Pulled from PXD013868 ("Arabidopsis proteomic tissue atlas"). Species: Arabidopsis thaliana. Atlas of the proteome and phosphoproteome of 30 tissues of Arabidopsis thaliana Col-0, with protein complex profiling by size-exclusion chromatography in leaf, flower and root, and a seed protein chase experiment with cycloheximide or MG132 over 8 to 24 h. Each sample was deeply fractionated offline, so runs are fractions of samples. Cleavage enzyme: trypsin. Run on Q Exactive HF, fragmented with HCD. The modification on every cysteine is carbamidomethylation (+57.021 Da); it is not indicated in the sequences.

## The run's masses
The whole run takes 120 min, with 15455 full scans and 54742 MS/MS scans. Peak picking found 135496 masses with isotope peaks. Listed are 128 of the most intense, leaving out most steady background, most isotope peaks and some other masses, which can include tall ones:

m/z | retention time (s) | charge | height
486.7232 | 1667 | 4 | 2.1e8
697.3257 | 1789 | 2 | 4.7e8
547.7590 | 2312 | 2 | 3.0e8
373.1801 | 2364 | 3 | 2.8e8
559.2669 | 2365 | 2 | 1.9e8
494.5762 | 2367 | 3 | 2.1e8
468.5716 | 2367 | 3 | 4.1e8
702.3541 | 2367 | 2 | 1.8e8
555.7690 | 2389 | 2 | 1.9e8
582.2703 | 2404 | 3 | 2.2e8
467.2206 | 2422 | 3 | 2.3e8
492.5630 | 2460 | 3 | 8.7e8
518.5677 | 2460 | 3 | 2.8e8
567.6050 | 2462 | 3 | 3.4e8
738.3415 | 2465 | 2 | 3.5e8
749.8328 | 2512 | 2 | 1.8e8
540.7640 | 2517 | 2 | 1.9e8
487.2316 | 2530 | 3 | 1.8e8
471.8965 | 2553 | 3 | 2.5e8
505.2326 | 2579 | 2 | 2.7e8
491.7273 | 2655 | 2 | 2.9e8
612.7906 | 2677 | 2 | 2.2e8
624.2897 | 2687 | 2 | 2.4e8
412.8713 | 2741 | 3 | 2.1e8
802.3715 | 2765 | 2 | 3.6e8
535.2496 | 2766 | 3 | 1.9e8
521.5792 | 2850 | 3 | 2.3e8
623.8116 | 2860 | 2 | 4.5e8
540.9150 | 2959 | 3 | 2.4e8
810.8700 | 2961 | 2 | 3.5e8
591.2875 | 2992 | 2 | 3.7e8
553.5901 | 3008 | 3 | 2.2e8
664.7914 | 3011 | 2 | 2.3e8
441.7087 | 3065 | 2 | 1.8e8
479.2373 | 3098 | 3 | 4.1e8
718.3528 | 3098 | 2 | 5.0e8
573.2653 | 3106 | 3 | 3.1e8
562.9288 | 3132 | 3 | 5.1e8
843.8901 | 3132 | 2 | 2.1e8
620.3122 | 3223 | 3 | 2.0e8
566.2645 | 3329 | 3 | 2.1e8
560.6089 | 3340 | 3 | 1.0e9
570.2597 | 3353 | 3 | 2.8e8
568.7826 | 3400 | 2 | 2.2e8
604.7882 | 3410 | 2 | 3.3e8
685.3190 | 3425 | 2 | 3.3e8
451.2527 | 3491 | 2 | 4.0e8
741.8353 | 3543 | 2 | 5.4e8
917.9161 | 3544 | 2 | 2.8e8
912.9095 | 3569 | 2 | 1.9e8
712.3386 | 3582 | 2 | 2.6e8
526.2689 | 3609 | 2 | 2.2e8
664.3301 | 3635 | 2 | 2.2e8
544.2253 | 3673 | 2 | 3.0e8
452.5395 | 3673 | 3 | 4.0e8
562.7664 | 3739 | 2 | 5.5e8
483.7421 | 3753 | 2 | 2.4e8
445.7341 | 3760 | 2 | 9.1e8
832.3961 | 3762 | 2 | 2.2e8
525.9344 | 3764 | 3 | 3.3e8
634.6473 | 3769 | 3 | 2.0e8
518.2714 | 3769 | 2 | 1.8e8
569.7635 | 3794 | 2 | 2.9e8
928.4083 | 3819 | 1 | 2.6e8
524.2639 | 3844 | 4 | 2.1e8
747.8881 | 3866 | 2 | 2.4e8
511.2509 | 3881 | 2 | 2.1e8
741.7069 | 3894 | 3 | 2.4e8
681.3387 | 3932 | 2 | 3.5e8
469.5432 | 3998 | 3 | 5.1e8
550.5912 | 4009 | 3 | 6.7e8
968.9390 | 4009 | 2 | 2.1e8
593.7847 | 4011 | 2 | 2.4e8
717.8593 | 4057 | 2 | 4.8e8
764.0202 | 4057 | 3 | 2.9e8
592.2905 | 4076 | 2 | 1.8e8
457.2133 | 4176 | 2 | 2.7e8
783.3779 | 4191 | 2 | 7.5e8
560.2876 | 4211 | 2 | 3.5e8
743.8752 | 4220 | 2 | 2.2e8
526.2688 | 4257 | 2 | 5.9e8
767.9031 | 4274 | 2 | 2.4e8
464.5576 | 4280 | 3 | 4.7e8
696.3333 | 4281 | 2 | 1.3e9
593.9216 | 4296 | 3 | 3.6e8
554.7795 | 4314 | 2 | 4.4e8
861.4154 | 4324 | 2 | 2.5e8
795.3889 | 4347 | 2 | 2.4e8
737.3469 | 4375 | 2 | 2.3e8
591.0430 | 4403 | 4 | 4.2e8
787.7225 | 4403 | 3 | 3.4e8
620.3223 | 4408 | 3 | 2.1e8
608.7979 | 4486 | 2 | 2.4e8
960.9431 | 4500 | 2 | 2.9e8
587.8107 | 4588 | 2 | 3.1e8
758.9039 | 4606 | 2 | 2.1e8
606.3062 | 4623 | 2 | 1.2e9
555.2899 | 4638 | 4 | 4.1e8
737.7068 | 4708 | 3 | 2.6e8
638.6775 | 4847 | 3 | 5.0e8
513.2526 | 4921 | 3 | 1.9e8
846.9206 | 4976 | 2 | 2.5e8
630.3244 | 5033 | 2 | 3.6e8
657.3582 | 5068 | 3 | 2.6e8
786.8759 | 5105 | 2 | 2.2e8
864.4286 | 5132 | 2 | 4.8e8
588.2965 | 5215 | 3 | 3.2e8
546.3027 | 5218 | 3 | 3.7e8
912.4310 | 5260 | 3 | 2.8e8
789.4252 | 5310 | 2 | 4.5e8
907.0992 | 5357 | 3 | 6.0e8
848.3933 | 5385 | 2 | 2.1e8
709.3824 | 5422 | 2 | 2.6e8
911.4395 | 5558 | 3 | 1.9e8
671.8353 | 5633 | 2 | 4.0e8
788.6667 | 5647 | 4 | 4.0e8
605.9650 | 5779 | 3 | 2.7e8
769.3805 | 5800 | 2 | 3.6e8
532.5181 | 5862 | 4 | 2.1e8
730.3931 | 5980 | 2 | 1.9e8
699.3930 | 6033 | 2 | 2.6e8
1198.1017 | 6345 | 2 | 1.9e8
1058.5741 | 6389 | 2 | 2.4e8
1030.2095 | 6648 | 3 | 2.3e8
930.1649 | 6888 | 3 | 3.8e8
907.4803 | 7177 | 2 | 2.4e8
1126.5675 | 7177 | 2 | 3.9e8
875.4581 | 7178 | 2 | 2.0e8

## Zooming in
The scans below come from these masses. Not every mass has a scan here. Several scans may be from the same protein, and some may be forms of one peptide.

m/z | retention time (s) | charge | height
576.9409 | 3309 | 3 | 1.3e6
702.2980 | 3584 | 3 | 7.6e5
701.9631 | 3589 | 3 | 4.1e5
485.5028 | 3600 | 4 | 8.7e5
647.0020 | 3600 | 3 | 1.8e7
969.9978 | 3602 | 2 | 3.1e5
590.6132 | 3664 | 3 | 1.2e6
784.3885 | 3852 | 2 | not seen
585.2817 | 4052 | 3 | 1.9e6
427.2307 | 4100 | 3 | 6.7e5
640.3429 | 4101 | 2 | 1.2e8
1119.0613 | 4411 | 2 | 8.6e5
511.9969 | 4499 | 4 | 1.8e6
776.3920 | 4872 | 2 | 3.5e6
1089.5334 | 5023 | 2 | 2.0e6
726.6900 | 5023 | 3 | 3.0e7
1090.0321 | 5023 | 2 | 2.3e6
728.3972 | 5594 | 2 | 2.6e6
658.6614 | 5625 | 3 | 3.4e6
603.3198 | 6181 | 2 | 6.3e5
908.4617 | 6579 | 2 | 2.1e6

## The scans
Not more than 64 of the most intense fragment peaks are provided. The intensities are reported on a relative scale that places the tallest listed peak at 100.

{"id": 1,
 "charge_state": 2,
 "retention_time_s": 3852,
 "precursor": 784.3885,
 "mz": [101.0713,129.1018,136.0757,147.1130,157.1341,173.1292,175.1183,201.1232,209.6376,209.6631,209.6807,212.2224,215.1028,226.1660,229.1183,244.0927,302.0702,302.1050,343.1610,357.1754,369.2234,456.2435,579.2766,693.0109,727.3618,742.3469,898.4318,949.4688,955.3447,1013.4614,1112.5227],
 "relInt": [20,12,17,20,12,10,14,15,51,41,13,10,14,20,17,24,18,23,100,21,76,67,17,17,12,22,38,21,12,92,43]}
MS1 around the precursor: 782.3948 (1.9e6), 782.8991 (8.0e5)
Assignment: VDQLVDGVYGEM(+15.99)VK
Match probability: 0.99
Lower-ranked matches: none found
Source protein: HVA22-like protein k (HVA22K, Q6NLY8)
Fragment ions: 101.0713 Imm-Q; 129.1018 y1-H2O; 136.0757 Imm-Y; 147.1130 y1; 215.1028 b2; 244.0927 DQ internal; 343.1610 b3; 357.1754 DQL internal; 456.2435 b4; 579.2766 y5; 727.3618 b7; 742.3469 y6; 898.4318 y8; 1013.4614 y9; 1112.5227 y10

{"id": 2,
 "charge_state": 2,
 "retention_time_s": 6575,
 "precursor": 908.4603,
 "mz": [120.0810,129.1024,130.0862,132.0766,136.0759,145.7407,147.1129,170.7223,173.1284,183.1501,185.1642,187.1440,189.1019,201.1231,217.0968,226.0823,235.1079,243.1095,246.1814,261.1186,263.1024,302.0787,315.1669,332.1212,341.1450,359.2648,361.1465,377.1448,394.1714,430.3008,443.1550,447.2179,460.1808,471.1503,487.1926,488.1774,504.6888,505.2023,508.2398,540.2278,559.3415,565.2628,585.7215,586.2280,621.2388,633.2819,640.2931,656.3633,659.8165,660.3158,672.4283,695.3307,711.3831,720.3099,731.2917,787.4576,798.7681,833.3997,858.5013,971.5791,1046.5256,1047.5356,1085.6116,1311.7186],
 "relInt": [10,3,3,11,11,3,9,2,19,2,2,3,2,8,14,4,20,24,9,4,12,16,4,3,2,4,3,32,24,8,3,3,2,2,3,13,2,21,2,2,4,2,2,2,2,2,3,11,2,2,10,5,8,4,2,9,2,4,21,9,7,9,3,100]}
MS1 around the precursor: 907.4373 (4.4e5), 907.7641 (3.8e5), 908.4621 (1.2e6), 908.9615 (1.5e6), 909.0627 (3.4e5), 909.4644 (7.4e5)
Assignment: N(+0.98)FNQPENLADLEALVK
Match probability: 0.98
Lower-ranked matches: none found
Source protein: L-galactono-1,4-lactone dehydrogenase, mitochondrial (GLDH, Q9SU56)
Fragment ions: 120.0810 Imm-F; 129.1024 y1-H2O; 130.0862 y1-NH3; 147.1129 y1; 235.1079 a2; 243.1095 NQ internal; 246.1814 y2; 263.1024 b2; 341.1450 PEN internal; 359.2648 y3; 377.1448 b3; 430.3008 y4; 487.1926 b4-H2O; 488.1774 b4-NH3; 505.2023 b4; 559.3415 y5; 640.2931 PENLAD internal; 656.3633 y12(2+); 672.4283 y6; 711.3831 y13-H2O(2+); 731.2917 b6; 787.4576 y7; 858.5013 y8; 971.5791 y9; 1085.6116 y10; 1311.7186 y12

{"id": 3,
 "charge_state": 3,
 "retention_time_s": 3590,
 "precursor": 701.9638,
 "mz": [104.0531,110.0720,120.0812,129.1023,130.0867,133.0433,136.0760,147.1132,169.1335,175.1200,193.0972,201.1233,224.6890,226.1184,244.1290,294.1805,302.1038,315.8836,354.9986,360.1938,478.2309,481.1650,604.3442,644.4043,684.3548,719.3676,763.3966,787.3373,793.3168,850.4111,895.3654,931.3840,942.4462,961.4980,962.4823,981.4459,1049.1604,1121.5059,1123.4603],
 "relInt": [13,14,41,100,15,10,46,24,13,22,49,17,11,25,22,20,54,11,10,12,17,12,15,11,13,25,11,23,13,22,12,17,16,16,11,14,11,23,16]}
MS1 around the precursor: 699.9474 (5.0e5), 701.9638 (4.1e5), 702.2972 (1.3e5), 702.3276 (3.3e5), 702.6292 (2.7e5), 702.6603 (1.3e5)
Assignment: DKAGFADCEEMMDVSKDR
Match probability: 0.90
Lower-ranked matches: none found
Source protein: Pectinesterase/pectinesterase inhibitor 18 (PME18, Q1JPL7)
Fragment ions: 104.0531 Imm-M; 120.0812 Imm-F; 133.0433 Imm-C(cam); 175.1200 y1; 226.1184 b2-H2O; 244.1290 b2; 360.1938 y6(2+); 604.3442 y5; 719.3676 y6; 793.3168 y13(2+); 850.4111 y7; 895.3654 y15(2+); 981.4459 y8

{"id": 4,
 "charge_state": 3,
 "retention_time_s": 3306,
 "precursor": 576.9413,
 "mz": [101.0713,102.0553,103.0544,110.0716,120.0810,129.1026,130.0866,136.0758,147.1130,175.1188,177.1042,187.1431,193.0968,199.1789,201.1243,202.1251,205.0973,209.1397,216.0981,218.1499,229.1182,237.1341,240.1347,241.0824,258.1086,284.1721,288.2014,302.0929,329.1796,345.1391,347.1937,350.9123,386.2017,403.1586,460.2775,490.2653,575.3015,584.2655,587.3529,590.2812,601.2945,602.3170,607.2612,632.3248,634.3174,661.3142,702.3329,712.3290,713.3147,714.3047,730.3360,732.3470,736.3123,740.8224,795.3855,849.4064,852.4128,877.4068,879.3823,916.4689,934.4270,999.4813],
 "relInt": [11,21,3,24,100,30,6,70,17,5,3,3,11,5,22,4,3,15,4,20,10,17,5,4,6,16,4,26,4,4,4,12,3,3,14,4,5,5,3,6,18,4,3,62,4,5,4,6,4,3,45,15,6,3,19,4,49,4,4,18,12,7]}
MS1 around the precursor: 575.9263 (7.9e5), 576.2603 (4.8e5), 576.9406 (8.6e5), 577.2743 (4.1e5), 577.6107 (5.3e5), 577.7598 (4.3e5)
Assignment: KQESQEFGYGDLEAK
Match probability: 0.99
Lower-ranked matches: none found
Source protein: CRS2-associated factor 1, chloroplastic (At2g20020, Q9SL79)
Fragment ions: 101.0713 Imm-Q; 102.0553 Imm-E; 120.0810 b2-H2O(2+); 129.1026 y1-H2O; 130.0866 y1-NH3; 136.0758 Imm-Y; 147.1130 y1; 177.1042 FG-CO internal; 201.1243 y2-NH3; 202.1251 y2-NH3 M+1; 205.0973 FG internal; 216.0981 SQ internal; 218.1499 y2; 229.1182 DL internal; 240.1347 b2-NH3; 258.1086 QE internal; 329.1796 y3-H2O; 345.1391 QES internal; 347.1937 y3; 386.2017 b3; 460.2775 y4; 575.3015 y5; 584.2655 b5-NH3; 601.2945 b5; 632.3248 y6; 712.3290 b6-H2O; 713.3147 b6-NH3; 730.3360 b6; 795.3855 y7; 849.4064 a7; 852.4128 y8; 877.4068 b7; 934.4270 b8; 999.4813 y9

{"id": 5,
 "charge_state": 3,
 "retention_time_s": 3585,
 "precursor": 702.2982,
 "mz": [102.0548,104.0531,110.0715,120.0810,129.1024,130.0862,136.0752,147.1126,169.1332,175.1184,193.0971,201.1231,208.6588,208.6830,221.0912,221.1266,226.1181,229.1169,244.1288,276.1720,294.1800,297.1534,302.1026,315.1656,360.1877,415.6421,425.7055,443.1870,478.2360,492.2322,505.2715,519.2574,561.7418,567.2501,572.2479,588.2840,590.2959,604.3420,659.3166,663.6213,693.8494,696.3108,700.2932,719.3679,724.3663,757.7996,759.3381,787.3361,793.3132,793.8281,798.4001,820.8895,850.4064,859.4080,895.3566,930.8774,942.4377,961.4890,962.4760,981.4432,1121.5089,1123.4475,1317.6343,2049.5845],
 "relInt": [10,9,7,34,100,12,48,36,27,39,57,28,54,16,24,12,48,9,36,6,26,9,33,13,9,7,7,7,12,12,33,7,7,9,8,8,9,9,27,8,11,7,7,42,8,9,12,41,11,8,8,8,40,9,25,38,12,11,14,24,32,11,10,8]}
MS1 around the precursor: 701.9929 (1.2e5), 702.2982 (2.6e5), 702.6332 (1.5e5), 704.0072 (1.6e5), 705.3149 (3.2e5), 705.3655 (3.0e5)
Assignment: DKAGFADCEEMMDVSKDR with an M+1 precursor
Match probability: 0.99
Lower-ranked matches: none found
Source protein: Pectinesterase/pectinesterase inhibitor 18 (PME18, Q1JPL7)
Fragment ions: 102.0548 Imm-E; 104.0531 Imm-M; 120.0810 Imm-F; 175.1184 y1; 226.1181 b2-H2O; 244.1288 b2; 297.1534 b3-H2O; 315.1656 b3; 360.1877 y6(2+); 425.7055 y7(2+); 505.2715 y4; 519.2574 b5; 590.2959 b6; 604.3420 y5; 663.6213 y17(3+); 700.2932 y11(2+); 719.3679 y6; 757.7996 y12(2+); 793.3132 y13(2+); 850.4064 y7; 895.3566 y15(2+); 930.8774 y16(2+); 981.4432 y8; 1123.4475 b10

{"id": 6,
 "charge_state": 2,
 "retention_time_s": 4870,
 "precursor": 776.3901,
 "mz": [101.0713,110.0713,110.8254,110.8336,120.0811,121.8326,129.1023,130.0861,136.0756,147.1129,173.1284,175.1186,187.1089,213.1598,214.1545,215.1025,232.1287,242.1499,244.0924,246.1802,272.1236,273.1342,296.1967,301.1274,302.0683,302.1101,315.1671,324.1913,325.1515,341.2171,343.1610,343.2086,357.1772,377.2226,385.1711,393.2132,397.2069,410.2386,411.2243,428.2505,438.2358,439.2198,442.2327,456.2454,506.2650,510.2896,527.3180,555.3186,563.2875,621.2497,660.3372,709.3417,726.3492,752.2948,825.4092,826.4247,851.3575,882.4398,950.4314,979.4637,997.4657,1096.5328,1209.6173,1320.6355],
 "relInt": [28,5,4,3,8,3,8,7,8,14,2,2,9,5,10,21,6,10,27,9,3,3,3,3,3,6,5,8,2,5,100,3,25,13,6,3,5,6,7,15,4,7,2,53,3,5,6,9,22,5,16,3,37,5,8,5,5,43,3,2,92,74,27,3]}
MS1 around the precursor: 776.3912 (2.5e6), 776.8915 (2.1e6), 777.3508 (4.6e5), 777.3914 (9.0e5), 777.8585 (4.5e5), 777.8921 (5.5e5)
Against scan 1, this peptide measures about 16.00 Da lighter. The peaks in common include scan 1's b2, b3, b4 and y1. Shifted by that mass: scan 1's y5 to 563.2875, y6 to 726.3492, y8 to 882.4398, y9 to 997.4657, y10 to 1096.5328.
Assignment: VDQLVDGVYGEMVK
Match probability: 0.99
Lower-ranked matches: none found
Source protein: HVA22-like protein k (HVA22K, Q6NLY8)
Fragment ions: 101.0713 Imm-Q; 129.1023 y1-H2O; 130.0861 y1-NH3; 136.0756 Imm-Y; 147.1129 y1; 187.1089 a2; 213.1598 LV internal; 214.1545 QL-CO internal; 215.1025 b2; 242.1499 QL internal; 244.0924 DQ internal; 246.1802 y2; 272.1236 VDG internal; 315.1671 a3; 325.1515 b3-H2O; 341.2171 QLV internal; 343.1610 b3; 357.1772 DQL internal; 377.2226 y3; 428.2505 a4; 438.2358 b4-H2O; 439.2198 b4-NH3; 456.2454 b4; 506.2650 y4; 527.3180 a5; 555.3186 b5; 563.2875 y5; 660.3372 y12-H2O(2+); 726.3492 y6; 826.4247 b8; 882.4398 y8; 979.4637 y9-H2O; 997.4657 y9; 1096.5328 y10; 1209.6173 y11

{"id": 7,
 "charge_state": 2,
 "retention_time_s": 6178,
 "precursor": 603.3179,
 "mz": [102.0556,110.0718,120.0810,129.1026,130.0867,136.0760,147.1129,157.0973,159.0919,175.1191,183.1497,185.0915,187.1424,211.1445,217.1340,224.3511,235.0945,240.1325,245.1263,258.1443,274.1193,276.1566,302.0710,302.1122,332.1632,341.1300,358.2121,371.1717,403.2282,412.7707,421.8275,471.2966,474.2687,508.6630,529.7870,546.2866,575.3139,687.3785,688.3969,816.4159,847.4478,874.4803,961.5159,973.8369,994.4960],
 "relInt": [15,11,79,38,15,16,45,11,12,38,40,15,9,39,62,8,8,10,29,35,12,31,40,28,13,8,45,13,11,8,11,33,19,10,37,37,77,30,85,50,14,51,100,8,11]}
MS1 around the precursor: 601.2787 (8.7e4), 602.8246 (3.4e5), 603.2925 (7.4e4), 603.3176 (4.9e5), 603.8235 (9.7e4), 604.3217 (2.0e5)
Assignment: FPSWLTALDR
Match probability: 0.99
Lower-ranked matches: none found
Source protein: Pectinesterase/pectinesterase inhibitor 18 (PME18, Q1JPL7)
Fragment ions: 120.0810 Imm-F; 157.0973 PS-CO internal; 159.0919 Imm-W; 175.1191 y1; 185.0915 PS internal; 217.1340 a2; 245.1263 b2; 274.1193 SW internal; 332.1632 b3; 371.1717 PSW internal; 403.2282 y3; 474.2687 y4; 529.7870 y9(2+); 575.3139 y5; 688.3969 y6; 874.4803 y7; 961.5159 y8

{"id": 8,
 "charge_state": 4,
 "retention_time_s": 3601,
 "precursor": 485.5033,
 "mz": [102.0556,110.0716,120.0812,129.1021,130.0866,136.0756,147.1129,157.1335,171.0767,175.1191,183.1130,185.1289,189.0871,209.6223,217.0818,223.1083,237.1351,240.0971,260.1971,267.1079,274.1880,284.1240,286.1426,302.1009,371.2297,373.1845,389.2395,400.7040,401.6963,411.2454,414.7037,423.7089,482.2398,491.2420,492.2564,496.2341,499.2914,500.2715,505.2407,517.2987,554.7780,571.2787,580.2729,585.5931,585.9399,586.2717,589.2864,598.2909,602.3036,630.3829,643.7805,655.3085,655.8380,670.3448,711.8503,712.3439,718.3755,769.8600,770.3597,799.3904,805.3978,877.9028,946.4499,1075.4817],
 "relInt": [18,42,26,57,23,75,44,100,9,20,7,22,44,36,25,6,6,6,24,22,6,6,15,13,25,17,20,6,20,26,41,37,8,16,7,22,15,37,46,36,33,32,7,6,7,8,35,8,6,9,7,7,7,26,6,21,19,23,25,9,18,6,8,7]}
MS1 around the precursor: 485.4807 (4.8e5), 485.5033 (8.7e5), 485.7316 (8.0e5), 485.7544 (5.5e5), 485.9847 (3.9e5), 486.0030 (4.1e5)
Assignment: HELVEHTYVSNLQEIK
Match probability: 0.99
Lower-ranked matches: none found
Source protein: L-galactono-1,4-lactone dehydrogenase, mitochondrial (GLDH, Q9SU56)
Fragment ions: 102.0556 Imm-E; 110.0716 Imm-H; 129.1021 y1-H2O; 130.0866 y1-NH3; 136.0756 Imm-Y; 147.1129 y1; 260.1971 y2; 267.1079 b2; 371.2297 y3-H2O; 373.1845 b6(2+); 389.2395 y3; 414.7037 b7-H2O(2+); 423.7089 b7(2+); 496.2341 b8-H2O(2+); 499.2914 y4-H2O; 500.2715 y4-NH3; 505.2407 b8(2+); 517.2987 y4; 554.7780 b9(2+); 589.2864 b10-H2O(2+); 598.2909 b10(2+); 630.3829 y5; 655.3085 b11(2+); 711.8503 b12(2+)
Further peaks fit a co-eluting peptide: ALSEDGYKEFEVCHVR/4 at m/z 485.48, with 175.1191 y1; 185.1289 b2; 274.1880 y2; 411.2454 y3; 571.2787 y4; 670.3448 y5; 799.3904 y6

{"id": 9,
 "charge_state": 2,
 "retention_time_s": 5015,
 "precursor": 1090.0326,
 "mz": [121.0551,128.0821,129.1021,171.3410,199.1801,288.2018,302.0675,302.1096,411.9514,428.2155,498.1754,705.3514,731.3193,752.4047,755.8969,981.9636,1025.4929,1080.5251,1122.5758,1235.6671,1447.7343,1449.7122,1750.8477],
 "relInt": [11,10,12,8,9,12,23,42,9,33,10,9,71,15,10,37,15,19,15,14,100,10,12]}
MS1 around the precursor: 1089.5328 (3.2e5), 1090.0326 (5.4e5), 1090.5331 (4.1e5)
Assignment: KSPDSSEPDIQELSFTELR with an M+1 precursor
Match probability: 0.90
Lower-ranked matches: none found
Source protein: L-galactono-1,4-lactone dehydrogenase, mitochondrial (GLDH, Q9SU56)
Fragment ions: 288.2018 y2; 428.2155 b4; 731.3193 b7; 752.4047 y6; 981.9636 y17(2+); 1025.4929 y18(2+); 1080.5251 precursor-H2O(2+); 1122.5758 y9; 1235.6671 y10; 1447.7343 y12; 1750.8477 y15

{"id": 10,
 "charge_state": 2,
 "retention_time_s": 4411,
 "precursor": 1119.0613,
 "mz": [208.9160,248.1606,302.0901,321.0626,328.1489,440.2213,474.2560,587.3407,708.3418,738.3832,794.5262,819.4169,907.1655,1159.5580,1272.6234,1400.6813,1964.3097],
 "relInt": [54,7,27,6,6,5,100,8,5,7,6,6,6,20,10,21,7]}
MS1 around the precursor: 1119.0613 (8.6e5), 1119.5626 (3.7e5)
Assignment: VLYSSSTVQIQEEDALPETK
Match probability: 0.90
Lower-ranked matches: none found
Source protein: Probable pyridoxal 5'-phosphate synthase subunit PDX2 (PDX2, Q8LAD0)
Fragment ions: 248.1606 y2; 328.1489 PET internal; 474.2560 y4; 587.3407 y5; 819.4169 b8-H2O; 1159.5580 y10; 1272.6234 y11; 1400.6813 y12

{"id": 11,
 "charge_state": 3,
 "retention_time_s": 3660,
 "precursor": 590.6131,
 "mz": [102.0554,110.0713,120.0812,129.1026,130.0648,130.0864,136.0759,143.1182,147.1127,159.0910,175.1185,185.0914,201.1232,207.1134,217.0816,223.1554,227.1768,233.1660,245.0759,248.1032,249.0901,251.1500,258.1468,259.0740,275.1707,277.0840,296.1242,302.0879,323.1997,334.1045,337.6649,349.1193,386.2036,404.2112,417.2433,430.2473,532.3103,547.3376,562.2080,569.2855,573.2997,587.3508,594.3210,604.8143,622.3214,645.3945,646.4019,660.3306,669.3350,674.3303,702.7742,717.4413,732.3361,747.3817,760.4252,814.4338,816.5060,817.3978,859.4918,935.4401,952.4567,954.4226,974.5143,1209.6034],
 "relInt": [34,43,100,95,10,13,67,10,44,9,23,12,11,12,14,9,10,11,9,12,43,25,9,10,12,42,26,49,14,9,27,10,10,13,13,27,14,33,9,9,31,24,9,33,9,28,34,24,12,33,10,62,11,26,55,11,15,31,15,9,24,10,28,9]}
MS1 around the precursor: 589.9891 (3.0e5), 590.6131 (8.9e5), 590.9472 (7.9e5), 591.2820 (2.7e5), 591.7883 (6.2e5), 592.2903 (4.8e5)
Assignment: M(+15.99)EGVESFDVDIKEQK
Match probability: 0.99
Lower-ranked matches: none found
Source protein: Copper transport protein ATX1 (ATX1, Q94BT9)
Fragment ions: 102.0554 Imm-E; 120.0812 Imm-F; 129.1026 y1-H2O; 130.0864 y1-NH3; 147.1127 y1; 249.0901 a2; 258.1468 y2-NH3; 259.0740 b2-H2O; 275.1707 y2; 277.0840 b2; 323.1997 y5(2+); 334.1045 b3; 386.2036 y3-H2O; 404.2112 y3; 430.2473 y7(2+); 532.3103 y4; 562.2080 b5; 604.8143 y10(2+); 645.3945 y5; 660.3306 y11-H2O(2+); 669.3350 y11(2+); 747.3817 y13(2+); 760.4252 y6; 859.4918 y7; 974.5143 y8

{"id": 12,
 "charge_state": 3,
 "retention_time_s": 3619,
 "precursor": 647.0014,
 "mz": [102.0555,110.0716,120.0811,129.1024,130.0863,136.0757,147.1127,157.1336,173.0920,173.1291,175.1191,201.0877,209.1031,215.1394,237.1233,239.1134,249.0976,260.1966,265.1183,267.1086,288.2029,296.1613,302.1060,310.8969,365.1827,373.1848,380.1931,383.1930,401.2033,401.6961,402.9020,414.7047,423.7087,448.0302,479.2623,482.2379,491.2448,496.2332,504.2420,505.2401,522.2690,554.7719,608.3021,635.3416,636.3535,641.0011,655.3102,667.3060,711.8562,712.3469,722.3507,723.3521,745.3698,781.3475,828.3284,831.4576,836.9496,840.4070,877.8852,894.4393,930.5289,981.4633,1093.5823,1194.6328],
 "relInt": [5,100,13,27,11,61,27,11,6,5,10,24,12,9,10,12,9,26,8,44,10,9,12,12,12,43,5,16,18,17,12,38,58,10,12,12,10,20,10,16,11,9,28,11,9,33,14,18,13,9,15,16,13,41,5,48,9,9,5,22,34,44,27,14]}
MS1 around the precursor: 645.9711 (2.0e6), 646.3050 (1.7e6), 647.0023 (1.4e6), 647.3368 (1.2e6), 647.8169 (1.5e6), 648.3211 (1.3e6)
The same neutral mass as scan 8, in a different charge state and at about the same time. Shared peaks include scan 8's b6(2+), b7(2+), b8(2+), b9(2+), b11(2+), b12(2+), y1 and y2.
Assignment: HELVEHTYVSNLQEIK
Match probability: 0.99
Lower-ranked matches: none found
Source protein: L-galactono-1,4-lactone dehydrogenase, mitochondrial (GLDH, Q9SU56)
Fragment ions: 102.0555 Imm-E; 110.0716 Imm-H; 129.1024 y1-H2O; 130.0863 y1-NH3; 136.0757 Imm-Y; 147.1127 y1; 237.1233 TY-CO internal; 239.1134 a2; 249.0976 b2-H2O; 260.1966 y2; 265.1183 TY internal; 267.1086 b2; 373.1848 b6(2+); 380.1931 b3; 414.7047 b7-H2O(2+); 423.7087 b7(2+); 479.2623 b4; 496.2332 b8-H2O(2+); 505.2401 b8(2+); 554.7719 b9(2+); 608.3021 b5; 641.0011 precursor-H2O(3+); 655.3102 b11(2+); 711.8562 b12(2+); 722.3507 y12-NH3(2+); 745.3698 b6; 831.4576 y7; 836.9496 y14(2+); 840.4070 b14(2+); 930.5289 y8; 1093.5823 y9; 1194.6328 y10

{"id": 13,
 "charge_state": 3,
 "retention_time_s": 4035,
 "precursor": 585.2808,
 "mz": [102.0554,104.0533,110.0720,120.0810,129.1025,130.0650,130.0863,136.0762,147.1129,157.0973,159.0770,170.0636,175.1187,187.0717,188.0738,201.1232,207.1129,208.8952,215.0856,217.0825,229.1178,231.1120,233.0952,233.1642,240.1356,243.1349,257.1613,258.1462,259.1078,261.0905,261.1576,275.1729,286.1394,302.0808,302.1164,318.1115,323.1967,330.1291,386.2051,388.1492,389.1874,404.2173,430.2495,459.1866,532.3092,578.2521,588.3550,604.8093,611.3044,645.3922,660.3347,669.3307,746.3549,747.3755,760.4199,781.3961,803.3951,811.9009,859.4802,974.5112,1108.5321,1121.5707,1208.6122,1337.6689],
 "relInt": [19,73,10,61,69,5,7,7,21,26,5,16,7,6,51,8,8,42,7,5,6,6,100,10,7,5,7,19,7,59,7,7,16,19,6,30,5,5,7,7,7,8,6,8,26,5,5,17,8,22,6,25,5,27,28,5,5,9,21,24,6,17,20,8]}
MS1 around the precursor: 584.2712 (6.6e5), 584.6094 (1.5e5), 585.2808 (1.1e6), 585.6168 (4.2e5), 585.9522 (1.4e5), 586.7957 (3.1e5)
Relative to scan 11, this peptide measures about 16.00 Da lighter. Shared peaks include scan 11's y5(2+), y6, y7, y7(2+), y8, y10(2+), y11(2+) and y13(2+). Moved by the same mass: scan 11's b2 to 261.0905, b3 to 318.1115.
Assignment: MEGVESFDVDIKEQK
Match probability: 0.99
Lower-ranked matches: none found
Source protein: Copper transport protein ATX1 (ATX1, Q94BT9)
Fragment ions: 102.0554 Imm-E; 104.0533 Imm-M; 120.0810 Imm-F; 129.1025 y1-H2O; 130.0863 y1-NH3; 147.1129 y1; 157.0973 GV internal; 159.0770 EG-CO internal; 187.0717 EG internal; 201.1232 VE-CO internal; 217.0825 ES internal; 229.1178 VE internal; 233.0952 a2; 257.1613 y2-H2O; 258.1462 y2-NH3; 261.0905 b2; 275.1729 y2; 286.1394 EGV internal; 318.1115 b3; 323.1967 y5(2+); 330.1291 DVD internal; 386.2051 y3-H2O; 404.2173 y3; 430.2495 y7(2+); 532.3092 y4; 604.8093 y10(2+); 645.3922 y5; 660.3347 y11-H2O(2+); 669.3307 y11(2+); 747.3755 y13(2+); 760.4199 y6; 803.3951 y14-NH3(2+); 811.9009 y14(2+); 859.4802 y7; 974.5112 y8; 1121.5707 y9; 1208.6122 y10; 1337.6689 y11

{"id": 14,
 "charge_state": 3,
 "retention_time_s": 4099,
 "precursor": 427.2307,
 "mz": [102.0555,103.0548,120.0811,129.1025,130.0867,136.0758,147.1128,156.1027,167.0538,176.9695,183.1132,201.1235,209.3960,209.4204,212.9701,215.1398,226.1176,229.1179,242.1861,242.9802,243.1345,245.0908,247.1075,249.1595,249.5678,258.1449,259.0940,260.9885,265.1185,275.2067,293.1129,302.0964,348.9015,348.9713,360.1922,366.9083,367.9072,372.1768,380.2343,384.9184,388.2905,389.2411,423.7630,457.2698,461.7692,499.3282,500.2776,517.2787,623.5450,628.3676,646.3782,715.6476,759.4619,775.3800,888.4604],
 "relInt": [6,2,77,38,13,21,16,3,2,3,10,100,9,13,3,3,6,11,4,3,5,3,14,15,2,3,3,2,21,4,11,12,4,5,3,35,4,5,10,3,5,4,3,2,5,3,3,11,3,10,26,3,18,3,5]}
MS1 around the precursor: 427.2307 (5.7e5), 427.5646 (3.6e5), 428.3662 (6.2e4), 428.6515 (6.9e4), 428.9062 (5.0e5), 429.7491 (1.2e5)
Assignment: DLEYIEELKK
Match probability: 0.99
Lower-ranked matches: none found
Source protein: L-galactono-1,4-lactone dehydrogenase, mitochondrial (GLDH, Q9SU56)
Fragment ions: 102.0555 Imm-E; 129.1025 y1-H2O; 130.0867 y1-NH3; 136.0758 Imm-Y; 147.1128 y1; 201.1235 a2; 215.1398 LE-CO internal; 229.1179 b2; 242.1861 LK internal; 243.1345 LE internal; 259.0940 EE internal; 265.1185 EY-CO internal; 275.2067 y2; 293.1129 EY internal; 372.1768 IEE internal; 380.2343 y6(2+); 388.2905 y3; 461.7692 y7(2+); 499.3282 y4-H2O; 517.2787 y8-H2O(2+); 628.3676 y5-H2O; 646.3782 y5; 759.4619 y6

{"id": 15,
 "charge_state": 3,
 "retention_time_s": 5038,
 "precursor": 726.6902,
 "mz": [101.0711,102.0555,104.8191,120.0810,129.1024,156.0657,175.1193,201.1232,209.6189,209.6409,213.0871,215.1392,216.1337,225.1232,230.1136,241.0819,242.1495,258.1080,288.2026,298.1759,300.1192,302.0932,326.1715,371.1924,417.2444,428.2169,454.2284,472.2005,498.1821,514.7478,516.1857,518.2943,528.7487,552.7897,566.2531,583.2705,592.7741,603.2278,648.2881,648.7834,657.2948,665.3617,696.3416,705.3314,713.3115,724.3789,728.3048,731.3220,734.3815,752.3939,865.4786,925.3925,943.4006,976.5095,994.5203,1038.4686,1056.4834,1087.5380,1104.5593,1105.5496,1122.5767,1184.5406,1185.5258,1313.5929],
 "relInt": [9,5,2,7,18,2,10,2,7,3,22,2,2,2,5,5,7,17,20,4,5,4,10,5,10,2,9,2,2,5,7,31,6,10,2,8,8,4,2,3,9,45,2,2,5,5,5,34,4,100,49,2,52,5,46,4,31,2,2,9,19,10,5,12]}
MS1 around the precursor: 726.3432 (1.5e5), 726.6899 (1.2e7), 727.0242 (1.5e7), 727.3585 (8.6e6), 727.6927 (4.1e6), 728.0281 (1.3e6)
Assignment: KSPDSSEPDIQELSFTELR
Match probability: 0.99
Lower-ranked matches: none found
Source protein: L-galactono-1,4-lactone dehydrogenase, mitochondrial (GLDH, Q9SU56)
Fragment ions: 101.0711 Imm-Q; 102.0555 Imm-E; 120.0810 Imm-F; 175.1193 y1; 201.1232 LS internal; 213.0871 PD internal; 216.1337 b2; 230.1136 QE-CO internal; 242.1495 IQ internal; 258.1080 QE internal; 288.2026 y2; 300.1192 SPD internal; 326.1715 PDI internal; 371.1924 IQE internal; 417.2444 y3; 428.2169 b4; 454.2284 PDIQ internal; 472.2005 b9(2+); 518.2943 y4; 528.7487 b10(2+); 552.7897 y9-H2O(2+); 583.2705 PDIQE internal; 592.7741 b11(2+); 648.2881 b12-H2O(2+); 648.7834 b12-NH3(2+); 657.2948 b12(2+); 665.3617 y5; 705.3314 b13-NH3(2+); 713.3115 b7-H2O; 724.3789 y12(2+); 731.3220 b7; 734.3815 y6-H2O; 752.3939 y6; 865.4786 y7; 925.3925 b9-H2O; 943.4006 b9; 976.5095 y8-H2O; 994.5203 y8; 1038.4686 b10-H2O; 1056.4834 b10; 1104.5593 y9-H2O; 1105.5496 y9-NH3; 1122.5767 y9; 1184.5406 b11; 1313.5929 b12

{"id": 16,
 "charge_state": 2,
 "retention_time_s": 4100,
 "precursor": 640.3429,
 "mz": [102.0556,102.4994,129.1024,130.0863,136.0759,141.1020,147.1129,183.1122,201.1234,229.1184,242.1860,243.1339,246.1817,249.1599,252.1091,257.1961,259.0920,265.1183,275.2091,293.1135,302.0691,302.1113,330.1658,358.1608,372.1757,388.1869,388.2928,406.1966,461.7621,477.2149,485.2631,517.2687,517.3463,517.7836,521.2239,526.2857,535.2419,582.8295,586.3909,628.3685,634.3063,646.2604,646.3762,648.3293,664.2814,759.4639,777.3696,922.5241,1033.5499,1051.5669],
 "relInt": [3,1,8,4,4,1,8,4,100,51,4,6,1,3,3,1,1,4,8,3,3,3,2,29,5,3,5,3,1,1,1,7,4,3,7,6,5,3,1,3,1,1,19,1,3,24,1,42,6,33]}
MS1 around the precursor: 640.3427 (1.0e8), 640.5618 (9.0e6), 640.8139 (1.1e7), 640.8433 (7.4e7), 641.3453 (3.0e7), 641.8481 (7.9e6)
The same neutral mass as scan 14, at another charge and at about the same time. The peaks in common include that scan's b2, y1, y2, y3, y5, y6 and y7(2+).
Assignment: DLEYIEELKK
Match probability: 0.99
Lower-ranked matches: none found
Source protein: L-galactono-1,4-lactone dehydrogenase, mitochondrial (GLDH, Q9SU56)
Fragment ions: 102.0556 Imm-E; 129.1024 y1-H2O; 130.0863 y1-NH3; 136.0759 Imm-Y; 147.1129 y1; 201.1234 a2; 229.1184 b2; 242.1860 LK internal; 243.1339 LE internal; 257.1961 y2-H2O; 259.0920 EE internal; 265.1183 EY-CO internal; 275.2091 y2; 293.1135 EY internal; 330.1658 a3; 358.1608 b3; 372.1757 IEE internal; 388.1869 LEY-H2O internal; 388.2928 y3; 406.1966 LEY internal; 461.7621 y7(2+); 485.2631 IEEL internal; 521.2239 b4; 526.2857 y8(2+); 535.2419 EYIE internal; 582.8295 y9(2+); 628.3685 y5-H2O; 634.3063 b5; 646.3762 y5; 759.4639 y6; 922.5241 y7; 1033.5499 y8-H2O; 1051.5669 y8

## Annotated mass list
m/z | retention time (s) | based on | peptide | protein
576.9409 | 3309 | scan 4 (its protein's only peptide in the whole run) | KQESQEFGYGDLEAK | At2g20020 (rests on one peptide)
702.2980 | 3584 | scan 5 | DKAGFADCEEMMDVSKDR with an M+1 precursor | PME18
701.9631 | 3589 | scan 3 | DKAGFADCEEMMDVSKDR | PME18
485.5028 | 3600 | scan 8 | HELVEHTYVSNLQEIK | GLDH
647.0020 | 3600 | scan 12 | HELVEHTYVSNLQEIK | GLDH
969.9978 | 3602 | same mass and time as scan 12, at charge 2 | HELVEHTYVSNLQEIK | GLDH
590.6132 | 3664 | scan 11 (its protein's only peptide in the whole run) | M(+15.99)EGVESFDVDIKEQK | ATX1 (rests on one peptide)
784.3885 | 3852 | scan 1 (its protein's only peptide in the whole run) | VDQLVDGVYGEM(+15.99)VK | HVA22K (rests on one peptide)
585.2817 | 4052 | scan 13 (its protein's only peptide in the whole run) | MEGVESFDVDIKEQK | ATX1 (rests on one peptide)
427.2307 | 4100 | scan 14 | DLEYIEELKK | GLDH
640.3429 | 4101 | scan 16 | DLEYIEELKK | GLDH
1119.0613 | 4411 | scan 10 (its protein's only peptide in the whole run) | VLYSSSTVQIQEEDALPETK | PDX2 (rests on one peptide)
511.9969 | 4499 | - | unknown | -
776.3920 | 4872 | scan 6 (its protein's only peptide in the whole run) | VDQLVDGVYGEMVK | HVA22K (rests on one peptide)
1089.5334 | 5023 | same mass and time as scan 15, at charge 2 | KSPDSSEPDIQELSFTELR | GLDH
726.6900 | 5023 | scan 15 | KSPDSSEPDIQELSFTELR | GLDH
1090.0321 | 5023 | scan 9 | KSPDSSEPDIQELSFTELR with an M+1 precursor | GLDH
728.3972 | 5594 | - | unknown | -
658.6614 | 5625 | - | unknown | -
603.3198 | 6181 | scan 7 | FPSWLTALDR | PME18
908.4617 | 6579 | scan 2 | N(+0.98)FNQPENLADLEALVK | GLDH

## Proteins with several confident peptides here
- Scans 2, 8, 9, 12, 14, 15 and 16: 4 peptides of L-galactono-1,4-lactone dehydrogenase, mitochondrial (GLDH, Q9SU56). These scans cover residues 125-140, 290-305, 378-396 and 463-472 of its 610 residues.
- Scans 3, 5 and 7: 2 peptides of Pectinesterase/pectinesterase inhibitor 18 (PME18, Q1JPL7). These scans cover residues 119-136 and 222-231 of its 557 residues.